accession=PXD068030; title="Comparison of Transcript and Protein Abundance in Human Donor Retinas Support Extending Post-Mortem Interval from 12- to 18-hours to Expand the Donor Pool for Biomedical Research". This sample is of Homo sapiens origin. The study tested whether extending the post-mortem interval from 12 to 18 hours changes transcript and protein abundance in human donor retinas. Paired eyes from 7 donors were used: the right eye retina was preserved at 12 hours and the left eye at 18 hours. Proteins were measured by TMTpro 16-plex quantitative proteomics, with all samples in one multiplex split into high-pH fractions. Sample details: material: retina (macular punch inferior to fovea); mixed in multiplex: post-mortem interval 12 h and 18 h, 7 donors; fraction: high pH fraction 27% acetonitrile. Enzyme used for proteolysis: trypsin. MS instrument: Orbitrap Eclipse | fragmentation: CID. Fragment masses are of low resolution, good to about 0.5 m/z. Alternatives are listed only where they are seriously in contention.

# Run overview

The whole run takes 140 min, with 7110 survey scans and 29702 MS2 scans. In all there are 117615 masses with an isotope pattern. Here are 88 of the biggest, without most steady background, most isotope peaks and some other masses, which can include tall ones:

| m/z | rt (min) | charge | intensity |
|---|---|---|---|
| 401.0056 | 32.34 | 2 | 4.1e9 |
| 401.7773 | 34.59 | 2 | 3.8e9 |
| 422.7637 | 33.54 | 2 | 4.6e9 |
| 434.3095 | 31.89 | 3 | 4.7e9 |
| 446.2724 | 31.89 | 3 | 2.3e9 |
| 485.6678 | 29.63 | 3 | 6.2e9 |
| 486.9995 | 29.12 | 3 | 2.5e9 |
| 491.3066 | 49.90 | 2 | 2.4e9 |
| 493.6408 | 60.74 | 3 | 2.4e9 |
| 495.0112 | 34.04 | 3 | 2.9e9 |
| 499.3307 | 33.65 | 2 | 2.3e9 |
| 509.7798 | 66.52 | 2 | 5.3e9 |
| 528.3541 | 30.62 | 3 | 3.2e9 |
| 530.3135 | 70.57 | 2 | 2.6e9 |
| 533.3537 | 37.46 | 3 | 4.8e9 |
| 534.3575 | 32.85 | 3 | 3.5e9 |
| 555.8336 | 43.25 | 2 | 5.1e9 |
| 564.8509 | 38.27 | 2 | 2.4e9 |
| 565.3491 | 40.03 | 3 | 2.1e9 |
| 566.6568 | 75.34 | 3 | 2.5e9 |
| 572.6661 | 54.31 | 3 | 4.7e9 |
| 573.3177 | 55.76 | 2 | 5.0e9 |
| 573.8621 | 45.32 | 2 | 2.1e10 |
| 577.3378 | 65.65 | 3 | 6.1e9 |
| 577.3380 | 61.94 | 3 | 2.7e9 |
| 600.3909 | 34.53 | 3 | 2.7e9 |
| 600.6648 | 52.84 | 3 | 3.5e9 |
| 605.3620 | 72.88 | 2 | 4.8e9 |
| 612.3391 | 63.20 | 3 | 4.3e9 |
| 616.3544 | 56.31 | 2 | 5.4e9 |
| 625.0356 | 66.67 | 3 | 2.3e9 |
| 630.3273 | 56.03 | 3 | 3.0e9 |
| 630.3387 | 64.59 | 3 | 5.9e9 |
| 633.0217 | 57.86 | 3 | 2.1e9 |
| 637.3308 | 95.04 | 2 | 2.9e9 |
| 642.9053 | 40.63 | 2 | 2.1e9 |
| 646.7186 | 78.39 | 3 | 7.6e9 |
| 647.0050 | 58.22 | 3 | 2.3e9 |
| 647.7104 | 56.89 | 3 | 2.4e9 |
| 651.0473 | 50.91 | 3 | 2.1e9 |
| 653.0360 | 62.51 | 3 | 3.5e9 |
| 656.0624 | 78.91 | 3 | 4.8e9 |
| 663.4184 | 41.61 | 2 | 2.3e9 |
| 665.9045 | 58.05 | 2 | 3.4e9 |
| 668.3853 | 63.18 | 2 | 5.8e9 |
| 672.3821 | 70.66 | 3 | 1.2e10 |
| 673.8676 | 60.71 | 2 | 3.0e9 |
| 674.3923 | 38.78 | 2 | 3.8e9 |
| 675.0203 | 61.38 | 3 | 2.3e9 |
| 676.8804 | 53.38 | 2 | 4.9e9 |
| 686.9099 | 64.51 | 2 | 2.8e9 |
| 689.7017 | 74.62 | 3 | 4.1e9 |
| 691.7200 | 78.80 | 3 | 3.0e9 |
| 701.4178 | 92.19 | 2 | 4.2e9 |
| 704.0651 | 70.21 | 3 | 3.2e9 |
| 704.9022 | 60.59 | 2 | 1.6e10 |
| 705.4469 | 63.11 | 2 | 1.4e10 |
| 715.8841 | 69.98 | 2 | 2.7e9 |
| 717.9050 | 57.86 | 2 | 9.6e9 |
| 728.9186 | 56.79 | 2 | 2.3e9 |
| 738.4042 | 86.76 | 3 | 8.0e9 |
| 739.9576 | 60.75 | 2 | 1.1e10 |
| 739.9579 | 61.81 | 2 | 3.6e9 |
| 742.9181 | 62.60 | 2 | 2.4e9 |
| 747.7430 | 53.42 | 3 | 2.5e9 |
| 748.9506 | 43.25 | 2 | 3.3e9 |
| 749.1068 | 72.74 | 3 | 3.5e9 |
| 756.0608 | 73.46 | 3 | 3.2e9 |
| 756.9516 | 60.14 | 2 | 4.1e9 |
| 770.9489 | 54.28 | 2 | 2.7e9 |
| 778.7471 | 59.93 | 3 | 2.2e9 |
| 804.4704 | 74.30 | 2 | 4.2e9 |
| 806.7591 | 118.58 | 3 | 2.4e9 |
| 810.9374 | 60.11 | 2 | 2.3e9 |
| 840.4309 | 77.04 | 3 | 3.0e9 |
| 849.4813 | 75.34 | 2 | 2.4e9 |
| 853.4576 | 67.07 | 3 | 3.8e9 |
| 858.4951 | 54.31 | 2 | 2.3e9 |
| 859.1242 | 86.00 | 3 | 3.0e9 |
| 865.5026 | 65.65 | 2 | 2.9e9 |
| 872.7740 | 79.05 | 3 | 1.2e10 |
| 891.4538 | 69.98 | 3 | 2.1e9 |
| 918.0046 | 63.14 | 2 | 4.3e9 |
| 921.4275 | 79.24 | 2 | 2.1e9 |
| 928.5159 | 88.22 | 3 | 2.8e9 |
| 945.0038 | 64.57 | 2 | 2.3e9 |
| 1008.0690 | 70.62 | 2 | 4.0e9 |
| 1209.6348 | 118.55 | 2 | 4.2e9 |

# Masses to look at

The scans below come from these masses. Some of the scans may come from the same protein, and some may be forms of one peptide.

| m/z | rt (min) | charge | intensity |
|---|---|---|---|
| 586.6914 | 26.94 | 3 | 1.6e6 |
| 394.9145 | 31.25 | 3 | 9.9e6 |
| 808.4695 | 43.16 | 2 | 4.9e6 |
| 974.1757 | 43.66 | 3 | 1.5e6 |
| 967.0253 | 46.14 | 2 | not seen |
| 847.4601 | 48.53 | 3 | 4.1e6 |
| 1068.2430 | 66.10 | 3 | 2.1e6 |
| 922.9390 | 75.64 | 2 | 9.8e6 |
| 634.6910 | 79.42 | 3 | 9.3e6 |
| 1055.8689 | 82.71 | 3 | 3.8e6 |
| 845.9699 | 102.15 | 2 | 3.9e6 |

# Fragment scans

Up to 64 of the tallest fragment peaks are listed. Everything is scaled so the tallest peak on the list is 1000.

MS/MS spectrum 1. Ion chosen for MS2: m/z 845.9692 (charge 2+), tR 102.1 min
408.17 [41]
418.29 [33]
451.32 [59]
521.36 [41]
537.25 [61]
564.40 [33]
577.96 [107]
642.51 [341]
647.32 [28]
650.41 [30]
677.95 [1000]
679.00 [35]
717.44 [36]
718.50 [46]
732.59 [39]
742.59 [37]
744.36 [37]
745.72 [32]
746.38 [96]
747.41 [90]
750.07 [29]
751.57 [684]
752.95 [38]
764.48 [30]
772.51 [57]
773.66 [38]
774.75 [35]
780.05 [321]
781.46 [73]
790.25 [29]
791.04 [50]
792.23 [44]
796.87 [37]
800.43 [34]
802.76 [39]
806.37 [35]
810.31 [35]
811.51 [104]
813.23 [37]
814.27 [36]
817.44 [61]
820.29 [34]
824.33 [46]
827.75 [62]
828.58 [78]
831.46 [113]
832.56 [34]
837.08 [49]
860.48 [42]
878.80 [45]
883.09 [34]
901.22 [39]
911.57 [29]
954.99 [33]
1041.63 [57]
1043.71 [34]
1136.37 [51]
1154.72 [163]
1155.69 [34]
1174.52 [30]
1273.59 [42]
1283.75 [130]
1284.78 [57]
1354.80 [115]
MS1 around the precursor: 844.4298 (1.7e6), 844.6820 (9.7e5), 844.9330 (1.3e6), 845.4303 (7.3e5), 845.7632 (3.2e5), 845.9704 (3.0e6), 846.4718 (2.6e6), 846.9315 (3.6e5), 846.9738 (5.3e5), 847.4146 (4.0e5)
Fragment assignments: 408.17 -> y4 | 537.25 -> y5 | 650.41 -> y6 | 860.48 -> y8 | 1174.52 -> y11 | 1273.59 -> y12 | 418.29 -> b1 | 717.44 -> b4 | 831.46 -> b5 | 1041.63 -> b7 | 1154.72 -> b8 | 1283.75 -> b9 | 1354.80 -> b10 | 746.38 -> y7-NH3 | 911.57 -> b6-NH3 | 832.56 -> b5 M+1 | 1155.69 -> b8 M+1 | 1284.78 -> b9 M+1
Interpretation: [TMTpro]-IVEANPLLEAFGN (99%)
Protein: Unconventional myosin-VI (MYO6, Q9UM54)

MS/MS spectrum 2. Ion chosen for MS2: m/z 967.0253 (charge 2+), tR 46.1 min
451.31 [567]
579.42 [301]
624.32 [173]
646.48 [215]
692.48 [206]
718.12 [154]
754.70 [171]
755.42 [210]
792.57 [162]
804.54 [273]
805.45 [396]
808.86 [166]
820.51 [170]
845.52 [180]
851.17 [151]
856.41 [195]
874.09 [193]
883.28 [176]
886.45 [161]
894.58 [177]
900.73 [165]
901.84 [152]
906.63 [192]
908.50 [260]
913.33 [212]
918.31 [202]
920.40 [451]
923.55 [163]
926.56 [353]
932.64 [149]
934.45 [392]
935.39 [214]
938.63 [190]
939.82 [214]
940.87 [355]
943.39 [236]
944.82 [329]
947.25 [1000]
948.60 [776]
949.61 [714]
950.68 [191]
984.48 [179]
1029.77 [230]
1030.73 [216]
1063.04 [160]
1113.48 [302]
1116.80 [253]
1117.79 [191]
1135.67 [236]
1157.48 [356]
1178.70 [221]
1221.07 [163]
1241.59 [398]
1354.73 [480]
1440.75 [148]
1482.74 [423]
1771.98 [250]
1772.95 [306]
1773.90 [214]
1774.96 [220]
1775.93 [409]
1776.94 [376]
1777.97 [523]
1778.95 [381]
Fragment assignments: 451.31 -> y1 | 579.42 -> y2 | 692.48 -> y3 | 820.51 -> y4 | 949.61 -> y5 | 1178.70 -> y7 | 1440.75 -> y9 | 624.32 -> b3 | 755.42 -> b4 | 856.41 -> b5 | 984.48 -> b6 | 1113.48 -> b7 | 1241.59 -> b8 | 1354.73 -> b9 | 1482.74 -> b10 | 932.64 -> y5-NH3 | 646.48 -> y8-H2O++ | 950.68 -> y5 M+1
Interpretation: [TMTpro]-STMMTQEQIQK[TMTpro] (99%)
Protein: Unconventional myosin-VI (MYO6, Q9UM54)

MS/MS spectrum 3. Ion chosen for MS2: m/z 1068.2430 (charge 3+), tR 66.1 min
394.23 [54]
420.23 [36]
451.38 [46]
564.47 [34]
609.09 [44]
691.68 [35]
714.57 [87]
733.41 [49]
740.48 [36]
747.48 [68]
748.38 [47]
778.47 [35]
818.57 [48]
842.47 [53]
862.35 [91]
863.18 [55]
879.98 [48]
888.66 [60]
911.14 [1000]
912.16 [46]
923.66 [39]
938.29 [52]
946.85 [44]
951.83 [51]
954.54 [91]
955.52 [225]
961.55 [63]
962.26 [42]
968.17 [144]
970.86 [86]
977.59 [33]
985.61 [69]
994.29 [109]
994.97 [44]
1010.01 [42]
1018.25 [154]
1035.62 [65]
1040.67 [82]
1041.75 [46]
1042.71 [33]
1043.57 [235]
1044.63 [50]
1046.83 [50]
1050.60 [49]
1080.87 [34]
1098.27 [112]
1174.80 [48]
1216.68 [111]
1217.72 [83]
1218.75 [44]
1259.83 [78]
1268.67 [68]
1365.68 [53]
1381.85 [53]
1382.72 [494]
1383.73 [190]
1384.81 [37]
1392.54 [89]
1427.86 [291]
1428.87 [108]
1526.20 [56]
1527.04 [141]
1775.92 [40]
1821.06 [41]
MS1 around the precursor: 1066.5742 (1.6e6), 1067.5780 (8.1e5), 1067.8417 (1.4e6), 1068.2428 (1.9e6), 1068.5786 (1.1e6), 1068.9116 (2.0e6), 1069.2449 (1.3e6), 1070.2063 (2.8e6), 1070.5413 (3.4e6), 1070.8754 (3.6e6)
Fragment assignments: 451.38 -> y1 | 564.47 -> y2 | 977.59 -> y5 | 1427.86 -> y10 | 714.57 -> y10++ | 778.47 -> y11++ | 862.35 -> y13++ | 1821.06 -> y14 | 911.14 -> y14++ | 968.17 -> y15++ | 1080.87 -> y17++ | 1392.54 -> y23++ | 420.23 -> b1 | 1043.57 -> b7 | 1268.67 -> b9 | 1382.72 -> b10 | 1775.92 -> b14 | 888.66 -> b14++ | 1365.68 -> b10-NH3 | 1044.63 -> b7 M+1 | 1383.73 -> b10 M+1 | 1428.87 -> y10 M+1
Interpretation: [TMTpro]-DPPAETQPQNPPAQPAPNAWQVIK[TMTpro] (90%)
Protein: Putative lipid scramblase CLPTM1 (CLPTM1, O96005)

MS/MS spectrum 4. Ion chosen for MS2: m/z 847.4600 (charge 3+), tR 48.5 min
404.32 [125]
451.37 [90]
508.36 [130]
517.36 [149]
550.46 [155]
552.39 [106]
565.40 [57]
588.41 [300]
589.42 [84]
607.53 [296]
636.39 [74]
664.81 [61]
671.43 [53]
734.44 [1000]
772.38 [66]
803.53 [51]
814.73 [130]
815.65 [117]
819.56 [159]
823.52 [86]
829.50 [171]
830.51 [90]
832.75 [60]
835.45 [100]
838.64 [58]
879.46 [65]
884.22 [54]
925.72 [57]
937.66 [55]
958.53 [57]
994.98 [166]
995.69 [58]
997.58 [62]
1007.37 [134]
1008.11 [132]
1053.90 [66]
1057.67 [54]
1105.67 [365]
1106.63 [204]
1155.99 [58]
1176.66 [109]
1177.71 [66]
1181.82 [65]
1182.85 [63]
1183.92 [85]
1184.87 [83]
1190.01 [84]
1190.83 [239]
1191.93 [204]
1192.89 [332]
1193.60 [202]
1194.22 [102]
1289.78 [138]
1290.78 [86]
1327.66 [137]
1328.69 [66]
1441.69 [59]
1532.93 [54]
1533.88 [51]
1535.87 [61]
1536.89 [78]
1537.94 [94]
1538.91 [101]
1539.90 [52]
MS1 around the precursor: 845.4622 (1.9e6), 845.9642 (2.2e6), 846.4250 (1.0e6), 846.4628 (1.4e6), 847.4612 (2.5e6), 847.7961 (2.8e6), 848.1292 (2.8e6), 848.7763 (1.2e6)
Fragment assignments: 451.37 -> y1 | 552.39 -> y2 | 772.38 -> y8++ | 823.52 -> b4 | 1327.66 -> b9 | 1441.69 -> b10 | 937.66 -> b11++ | 994.98 -> b12++
Interpretation: [TMTpro]-ELFESSTNN[Deamidated]NK[TMTpro]DTK[TMTpro] (65%); else [TMTpro]-ELFESSTNNN[Deamidated]K[TMTpro]DTK[TMTpro] (20%); else [TMTpro]-ELFESSTN[Deamidated]NNK[TMTpro]DTK[TMTpro] (5%)
Protein: Unconventional myosin-VI (MYO6, Q9UM54)

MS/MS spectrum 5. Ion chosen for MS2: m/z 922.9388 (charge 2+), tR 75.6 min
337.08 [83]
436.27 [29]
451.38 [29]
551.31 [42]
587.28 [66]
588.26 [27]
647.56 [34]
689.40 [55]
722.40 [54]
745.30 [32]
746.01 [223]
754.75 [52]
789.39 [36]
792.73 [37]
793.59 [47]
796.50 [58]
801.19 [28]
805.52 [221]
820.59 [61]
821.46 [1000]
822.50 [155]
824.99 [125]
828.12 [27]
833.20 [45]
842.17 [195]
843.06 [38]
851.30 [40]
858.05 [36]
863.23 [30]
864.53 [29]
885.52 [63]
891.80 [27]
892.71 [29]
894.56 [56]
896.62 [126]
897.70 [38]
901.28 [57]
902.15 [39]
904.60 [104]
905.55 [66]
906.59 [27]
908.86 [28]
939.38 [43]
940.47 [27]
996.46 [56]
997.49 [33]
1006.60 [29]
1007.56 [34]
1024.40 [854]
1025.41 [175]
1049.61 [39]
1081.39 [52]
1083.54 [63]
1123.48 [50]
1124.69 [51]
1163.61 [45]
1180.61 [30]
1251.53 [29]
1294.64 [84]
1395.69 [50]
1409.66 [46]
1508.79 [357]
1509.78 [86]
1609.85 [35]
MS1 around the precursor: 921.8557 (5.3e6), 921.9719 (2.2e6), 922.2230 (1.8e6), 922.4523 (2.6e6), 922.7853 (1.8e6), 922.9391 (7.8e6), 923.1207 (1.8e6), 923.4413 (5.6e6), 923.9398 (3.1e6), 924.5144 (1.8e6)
Fragment assignments: 337.08 -> y3 | 551.31 -> y5 | 1024.40 -> y9 | 1123.48 -> y10 | 1251.53 -> y11 | 1409.66 -> y13 | 436.27 -> b1 | 722.40 -> b4 | 821.46 -> b5 | 1049.61 -> b7 | 1163.61 -> b8 | 1294.64 -> b9 | 1395.69 -> b10 | 1508.79 -> b11 | 1609.85 -> b12 | 793.59 -> a5 | 822.50 -> b5 M+1 | 1025.41 -> y9 M+1 | 1509.78 -> b11 M+1
Interpretation: [TMTpro]-MSAQVPMNMTITGC[Carbamidomethyl] (99%)
Protein: Sideroflexin-1 (SFXN1, Q9H9B4) (or a close relative)

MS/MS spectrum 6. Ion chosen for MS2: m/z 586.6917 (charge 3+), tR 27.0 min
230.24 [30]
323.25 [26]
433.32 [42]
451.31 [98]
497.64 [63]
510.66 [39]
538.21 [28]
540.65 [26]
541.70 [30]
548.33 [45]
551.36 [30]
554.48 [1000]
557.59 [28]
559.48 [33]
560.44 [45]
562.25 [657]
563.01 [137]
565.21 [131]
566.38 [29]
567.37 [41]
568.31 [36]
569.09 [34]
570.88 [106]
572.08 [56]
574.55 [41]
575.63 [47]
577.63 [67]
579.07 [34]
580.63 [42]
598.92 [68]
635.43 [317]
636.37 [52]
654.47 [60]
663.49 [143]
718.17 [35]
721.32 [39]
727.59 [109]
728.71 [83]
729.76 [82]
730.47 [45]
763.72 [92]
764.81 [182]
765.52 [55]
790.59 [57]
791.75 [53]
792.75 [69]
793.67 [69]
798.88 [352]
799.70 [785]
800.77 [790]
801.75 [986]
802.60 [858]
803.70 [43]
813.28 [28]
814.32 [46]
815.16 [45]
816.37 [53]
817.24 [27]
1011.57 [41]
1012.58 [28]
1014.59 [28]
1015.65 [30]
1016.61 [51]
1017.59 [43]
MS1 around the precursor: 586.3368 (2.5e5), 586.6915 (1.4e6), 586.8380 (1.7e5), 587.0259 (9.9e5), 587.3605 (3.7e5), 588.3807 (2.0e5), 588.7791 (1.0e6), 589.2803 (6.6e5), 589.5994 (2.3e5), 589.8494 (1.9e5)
Fragment assignments: 451.31 -> y1 | 538.21 -> y2 | 635.43 -> y3 | 598.92 -> y5++ | 663.49 -> y6++ | 562.25 -> b2 or b4++ | 636.37 -> y3 M+1
Interpretation: [TMTpro]-QEK[TMTpro]EPSK[TMTpro] (90%)
Protein: A-kinase anchor protein 12 (AKAP12, Q02952)

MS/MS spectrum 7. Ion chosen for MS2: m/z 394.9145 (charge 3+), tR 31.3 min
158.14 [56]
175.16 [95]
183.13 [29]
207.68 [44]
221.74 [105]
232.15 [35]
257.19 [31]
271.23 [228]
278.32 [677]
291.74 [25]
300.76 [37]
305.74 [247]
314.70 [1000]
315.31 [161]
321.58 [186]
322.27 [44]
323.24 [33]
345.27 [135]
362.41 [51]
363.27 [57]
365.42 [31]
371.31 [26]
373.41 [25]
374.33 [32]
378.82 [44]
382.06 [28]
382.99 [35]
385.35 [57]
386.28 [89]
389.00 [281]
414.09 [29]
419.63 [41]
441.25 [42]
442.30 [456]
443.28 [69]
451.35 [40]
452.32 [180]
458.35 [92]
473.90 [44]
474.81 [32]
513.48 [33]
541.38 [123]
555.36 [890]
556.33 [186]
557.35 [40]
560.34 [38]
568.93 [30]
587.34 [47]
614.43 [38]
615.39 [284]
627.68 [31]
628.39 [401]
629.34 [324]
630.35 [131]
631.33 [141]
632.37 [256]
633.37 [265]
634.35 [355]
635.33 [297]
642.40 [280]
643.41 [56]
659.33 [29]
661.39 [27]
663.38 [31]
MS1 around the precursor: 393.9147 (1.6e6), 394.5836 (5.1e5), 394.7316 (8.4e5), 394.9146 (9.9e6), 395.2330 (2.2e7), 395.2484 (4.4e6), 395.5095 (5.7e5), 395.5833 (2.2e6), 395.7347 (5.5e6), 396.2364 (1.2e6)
Fragment assignments: 175.16 -> y1 | 232.15 -> y2 | 345.27 -> y3 | 458.35 -> y4 | 555.36 -> y5 | 278.32 -> y5++ | 642.40 -> y6 | 321.58 -> y6++ | 371.31 -> y7++ | 442.30 -> b1 | 221.74 -> b1++ | 541.38 -> b2 | 271.23 -> b2++ | 628.39 -> b3 | 314.70 -> b3++ | 158.14 -> y1-NH3 | 389.00 -> p-H2O+++ | 443.28 -> b1 M+1 | 556.33 -> y5 M+1 | 643.41 -> y6 M+1
Interpretation: [TMTpro]-HVSPLIGR (99%)
Protein: Sideroflexin-1 (SFXN1, Q9H9B4)

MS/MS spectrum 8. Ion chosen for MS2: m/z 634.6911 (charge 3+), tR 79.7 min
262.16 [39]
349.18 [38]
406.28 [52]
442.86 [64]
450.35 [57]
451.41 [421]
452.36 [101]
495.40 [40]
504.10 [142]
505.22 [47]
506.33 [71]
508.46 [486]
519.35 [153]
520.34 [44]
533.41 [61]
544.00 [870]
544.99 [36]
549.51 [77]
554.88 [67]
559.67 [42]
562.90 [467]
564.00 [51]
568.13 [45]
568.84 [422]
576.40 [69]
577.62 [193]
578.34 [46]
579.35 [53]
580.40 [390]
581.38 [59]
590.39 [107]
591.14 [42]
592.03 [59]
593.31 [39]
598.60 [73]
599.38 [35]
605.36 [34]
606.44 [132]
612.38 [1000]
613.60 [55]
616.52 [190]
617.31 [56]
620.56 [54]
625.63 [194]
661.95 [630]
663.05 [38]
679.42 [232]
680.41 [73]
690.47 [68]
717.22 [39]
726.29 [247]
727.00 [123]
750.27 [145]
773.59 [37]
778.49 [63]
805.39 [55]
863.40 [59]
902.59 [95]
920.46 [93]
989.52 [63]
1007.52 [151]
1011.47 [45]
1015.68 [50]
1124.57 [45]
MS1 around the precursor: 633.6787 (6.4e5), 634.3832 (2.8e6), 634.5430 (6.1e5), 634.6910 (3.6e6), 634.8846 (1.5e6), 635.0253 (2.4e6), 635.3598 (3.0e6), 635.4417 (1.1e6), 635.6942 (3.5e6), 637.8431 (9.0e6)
Fragment assignments: 451.41 -> y1 | 580.40 -> y2 | 679.42 -> y3 | 778.49 -> y4 | 504.10 -> y6++ | 1011.47 -> b6 | 506.33 -> b6++ | 1124.57 -> b7 | 562.90 -> b7++ | 612.38 -> b8++ | 661.95 -> b9++ | 726.29 -> b10++ | 616.52 -> b3-H2O | 606.44 -> a3 | 452.36 -> y1 M+1 | 581.38 -> y2 M+1 | 680.41 -> y3 M+1
Interpretation: [TMTpro]-SIEMMDIVVEK[TMTpro] (99%)
Protein: Potassium voltage-gated channel subfamily B member 1 (KCNB1, Q14721)

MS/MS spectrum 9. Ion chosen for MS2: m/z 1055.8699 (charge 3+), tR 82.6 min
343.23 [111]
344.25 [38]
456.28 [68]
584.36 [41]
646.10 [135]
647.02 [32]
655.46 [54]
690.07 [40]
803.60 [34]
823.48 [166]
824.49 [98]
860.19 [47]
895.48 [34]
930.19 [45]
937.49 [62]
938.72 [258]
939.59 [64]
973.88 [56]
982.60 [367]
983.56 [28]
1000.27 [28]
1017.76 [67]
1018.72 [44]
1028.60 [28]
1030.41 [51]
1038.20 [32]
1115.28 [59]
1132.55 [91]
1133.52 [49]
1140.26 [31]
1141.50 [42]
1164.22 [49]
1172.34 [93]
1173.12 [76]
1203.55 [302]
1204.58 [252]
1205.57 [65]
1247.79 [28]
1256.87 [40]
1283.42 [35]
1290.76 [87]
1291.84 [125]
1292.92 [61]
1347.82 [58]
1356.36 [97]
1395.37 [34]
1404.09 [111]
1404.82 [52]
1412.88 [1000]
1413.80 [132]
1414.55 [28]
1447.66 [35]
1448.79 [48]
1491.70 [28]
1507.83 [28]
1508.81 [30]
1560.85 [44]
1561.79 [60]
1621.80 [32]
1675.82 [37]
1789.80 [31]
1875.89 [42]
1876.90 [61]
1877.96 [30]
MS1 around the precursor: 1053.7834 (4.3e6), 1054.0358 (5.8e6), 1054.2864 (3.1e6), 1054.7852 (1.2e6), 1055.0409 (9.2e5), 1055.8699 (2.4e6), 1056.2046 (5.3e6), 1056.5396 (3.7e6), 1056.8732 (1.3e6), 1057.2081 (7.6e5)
Fragment assignments: 343.23 -> y3 | 456.28 -> y4 | 584.36 -> y5 | 655.46 -> y6 | 823.48 -> y8 | 937.49 -> y9 | 1290.76 -> y12 | 646.10 -> y12++ | 1491.70 -> y14 | 803.60 -> y15++ | 860.19 -> y16++ | 1017.76 -> y19++ | 1132.55 -> b7 | 1203.55 -> b8 | 1447.66 -> b10 | 1560.85 -> b11 | 1875.89 -> b14 | 938.72 -> b14++ | 1115.28 -> b17++ | 1172.34 -> b18++ | 1291.84 -> b21++ | 824.49 -> y8 M+1 | 1133.52 -> b7 M+1 | 1204.58 -> b8 M+1
Interpretation: [TMTpro]-SVTDYDFAPFLNNSPQQNPAAQIPAR (90%)
Protein: Unconventional myosin-VI (MYO6, Q9UM54)

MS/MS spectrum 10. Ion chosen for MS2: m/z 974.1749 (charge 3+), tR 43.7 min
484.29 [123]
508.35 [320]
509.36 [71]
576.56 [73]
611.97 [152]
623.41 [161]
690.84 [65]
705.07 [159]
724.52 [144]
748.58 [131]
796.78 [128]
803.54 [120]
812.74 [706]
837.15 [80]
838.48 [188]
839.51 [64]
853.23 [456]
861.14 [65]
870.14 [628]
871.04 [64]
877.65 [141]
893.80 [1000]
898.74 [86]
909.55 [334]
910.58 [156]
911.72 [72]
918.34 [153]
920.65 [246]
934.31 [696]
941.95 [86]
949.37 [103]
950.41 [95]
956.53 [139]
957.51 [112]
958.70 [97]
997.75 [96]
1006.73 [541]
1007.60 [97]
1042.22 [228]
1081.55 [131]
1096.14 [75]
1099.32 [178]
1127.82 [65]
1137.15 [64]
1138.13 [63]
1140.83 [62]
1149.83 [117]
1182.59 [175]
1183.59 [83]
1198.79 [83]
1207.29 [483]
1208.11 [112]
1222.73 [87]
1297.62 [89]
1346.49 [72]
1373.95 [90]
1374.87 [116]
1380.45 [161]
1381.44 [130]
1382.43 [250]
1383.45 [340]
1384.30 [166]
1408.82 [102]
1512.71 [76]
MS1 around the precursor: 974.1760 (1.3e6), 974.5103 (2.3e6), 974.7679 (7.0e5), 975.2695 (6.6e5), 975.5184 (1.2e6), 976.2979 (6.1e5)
Fragment assignments: 508.35 -> y2 | 623.41 -> y3 | 724.52 -> y4 | 838.48 -> y5 | 909.55 -> y6 | 1081.55 -> y8 | 1182.59 -> y9 | 1297.62 -> y10 | 1512.71 -> y12 | 484.29 -> b3++ | 576.56 -> b5++ | 1222.73 -> b6 | 611.97 -> b6++ | 1408.82 -> b7 | 812.74 -> b9++ | 870.14 -> b10++ | 920.65 -> b11++ | 949.37 -> b12++ | 1006.73 -> b13++ | 1099.32 -> b15++ | 1149.83 -> b16++ | 1207.29 -> b17++ | 803.54 -> b9-H2O++ | 861.14 -> b10-H2O++ | 997.75 -> b13-H2O++ | 1140.83 -> b16-H2O++ | 705.07 -> b7++ or y11-NH3++ | 748.58 -> b8++ or y12-NH3++ | 1042.22 -> b14++ or y17++ | 509.36 -> y2 M+1 | 839.51 -> y5 M+1 | 910.58 -> y6 M+1 | 1183.59 -> y9 M+1
Interpretation: [TMTpro]-K[TMTpro]TEPSAWSQDTGDANTN[Deamidated]GK[TMTpro] (99%)
Protein: Protein LYRIC (MTDH, Q86UE4)

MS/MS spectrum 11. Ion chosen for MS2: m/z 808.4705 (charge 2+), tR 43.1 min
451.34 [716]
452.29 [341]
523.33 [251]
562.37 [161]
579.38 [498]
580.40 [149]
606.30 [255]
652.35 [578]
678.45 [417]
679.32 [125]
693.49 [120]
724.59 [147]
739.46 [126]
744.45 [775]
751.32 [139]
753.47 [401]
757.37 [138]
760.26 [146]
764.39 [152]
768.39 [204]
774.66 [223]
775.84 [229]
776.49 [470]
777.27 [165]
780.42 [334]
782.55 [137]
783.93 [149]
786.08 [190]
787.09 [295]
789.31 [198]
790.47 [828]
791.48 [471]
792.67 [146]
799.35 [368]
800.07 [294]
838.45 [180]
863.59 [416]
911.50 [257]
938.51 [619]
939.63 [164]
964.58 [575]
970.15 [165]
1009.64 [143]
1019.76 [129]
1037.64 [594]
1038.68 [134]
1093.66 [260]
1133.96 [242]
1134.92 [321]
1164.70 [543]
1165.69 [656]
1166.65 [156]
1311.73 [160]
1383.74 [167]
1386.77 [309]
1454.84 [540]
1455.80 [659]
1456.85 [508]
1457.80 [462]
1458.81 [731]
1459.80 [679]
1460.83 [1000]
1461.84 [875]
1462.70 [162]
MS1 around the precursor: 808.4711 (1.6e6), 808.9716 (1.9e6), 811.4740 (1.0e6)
Fragment assignments: 451.34 -> y1 | 579.38 -> y2 | 753.47 -> y4 | 776.49 -> b4 | 863.59 -> b5 | 1037.64 -> b7 | 1165.69 -> b8 | 562.37 -> y2-NH3 | 799.35 -> p-H2O++ | 580.40 -> y2 M+1 | 1038.68 -> b7 M+1 | 1166.65 -> b8 M+1
Interpretation: [TMTpro]-IQMVSSSQK[TMTpro] (50%)
Protein: PDZ domain-containing protein 2 (PDZD2, O15018), if the peptide is right

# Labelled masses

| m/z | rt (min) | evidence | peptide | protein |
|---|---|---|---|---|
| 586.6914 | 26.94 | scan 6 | [TMTpro]-QEK[TMTpro]EPSK[TMTpro] | AKAP12 |
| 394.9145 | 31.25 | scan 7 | [TMTpro]-HVSPLIGR | SFXN1 |
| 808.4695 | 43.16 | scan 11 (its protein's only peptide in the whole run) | [TMTpro]-IQMVSSSQK[TMTpro] (uncertain) | PDZD2, if the peptide is right (rests on one peptide) |
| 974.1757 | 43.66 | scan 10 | [TMTpro]-K[TMTpro]TEPSAWSQDTGDANTN[Deamidated]GK[TMTpro] | MTDH |
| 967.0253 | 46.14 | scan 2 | [TMTpro]-STMMTQEQIQK[TMTpro] | MYO6 |
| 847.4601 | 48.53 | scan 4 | [TMTpro]-ELFESSTNN[Deamidated]NK[TMTpro]DTK[TMTpro] (site uncertain) | MYO6 |
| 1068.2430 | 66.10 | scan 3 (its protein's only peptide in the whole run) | [TMTpro]-DPPAETQPQNPPAQPAPNAWQVIK[TMTpro] | CLPTM1 (rests on one peptide) |
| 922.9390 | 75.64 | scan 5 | [TMTpro]-MSAQVPMNMTITGC[Carbamidomethyl] | SFXN1 (or a close relative) |
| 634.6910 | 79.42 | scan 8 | [TMTpro]-SIEMMDIVVEK[TMTpro] | KCNB1 |
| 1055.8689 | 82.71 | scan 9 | [TMTpro]-SVTDYDFAPFLNNSPQQNPAAQIPAR | MYO6 |
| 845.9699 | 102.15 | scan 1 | [TMTpro]-IVEANPLLEAFGN | MYO6 |

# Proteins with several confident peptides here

- Scans 1, 2, 4 and 9: 4 peptides of Unconventional myosin-VI (MYO6, Q9UM54). These scans cover residues 182-194, 619-632, 887-897 and 1142-1167 of its 1294 residues.
- Scans 5 and 7: 2 peptides of Sideroflexin-1 (SFXN1, Q9H9B4). These scans cover residues 93-106 and 171-178 of its 322 residues. 1 of the peptides could also come from a close relative.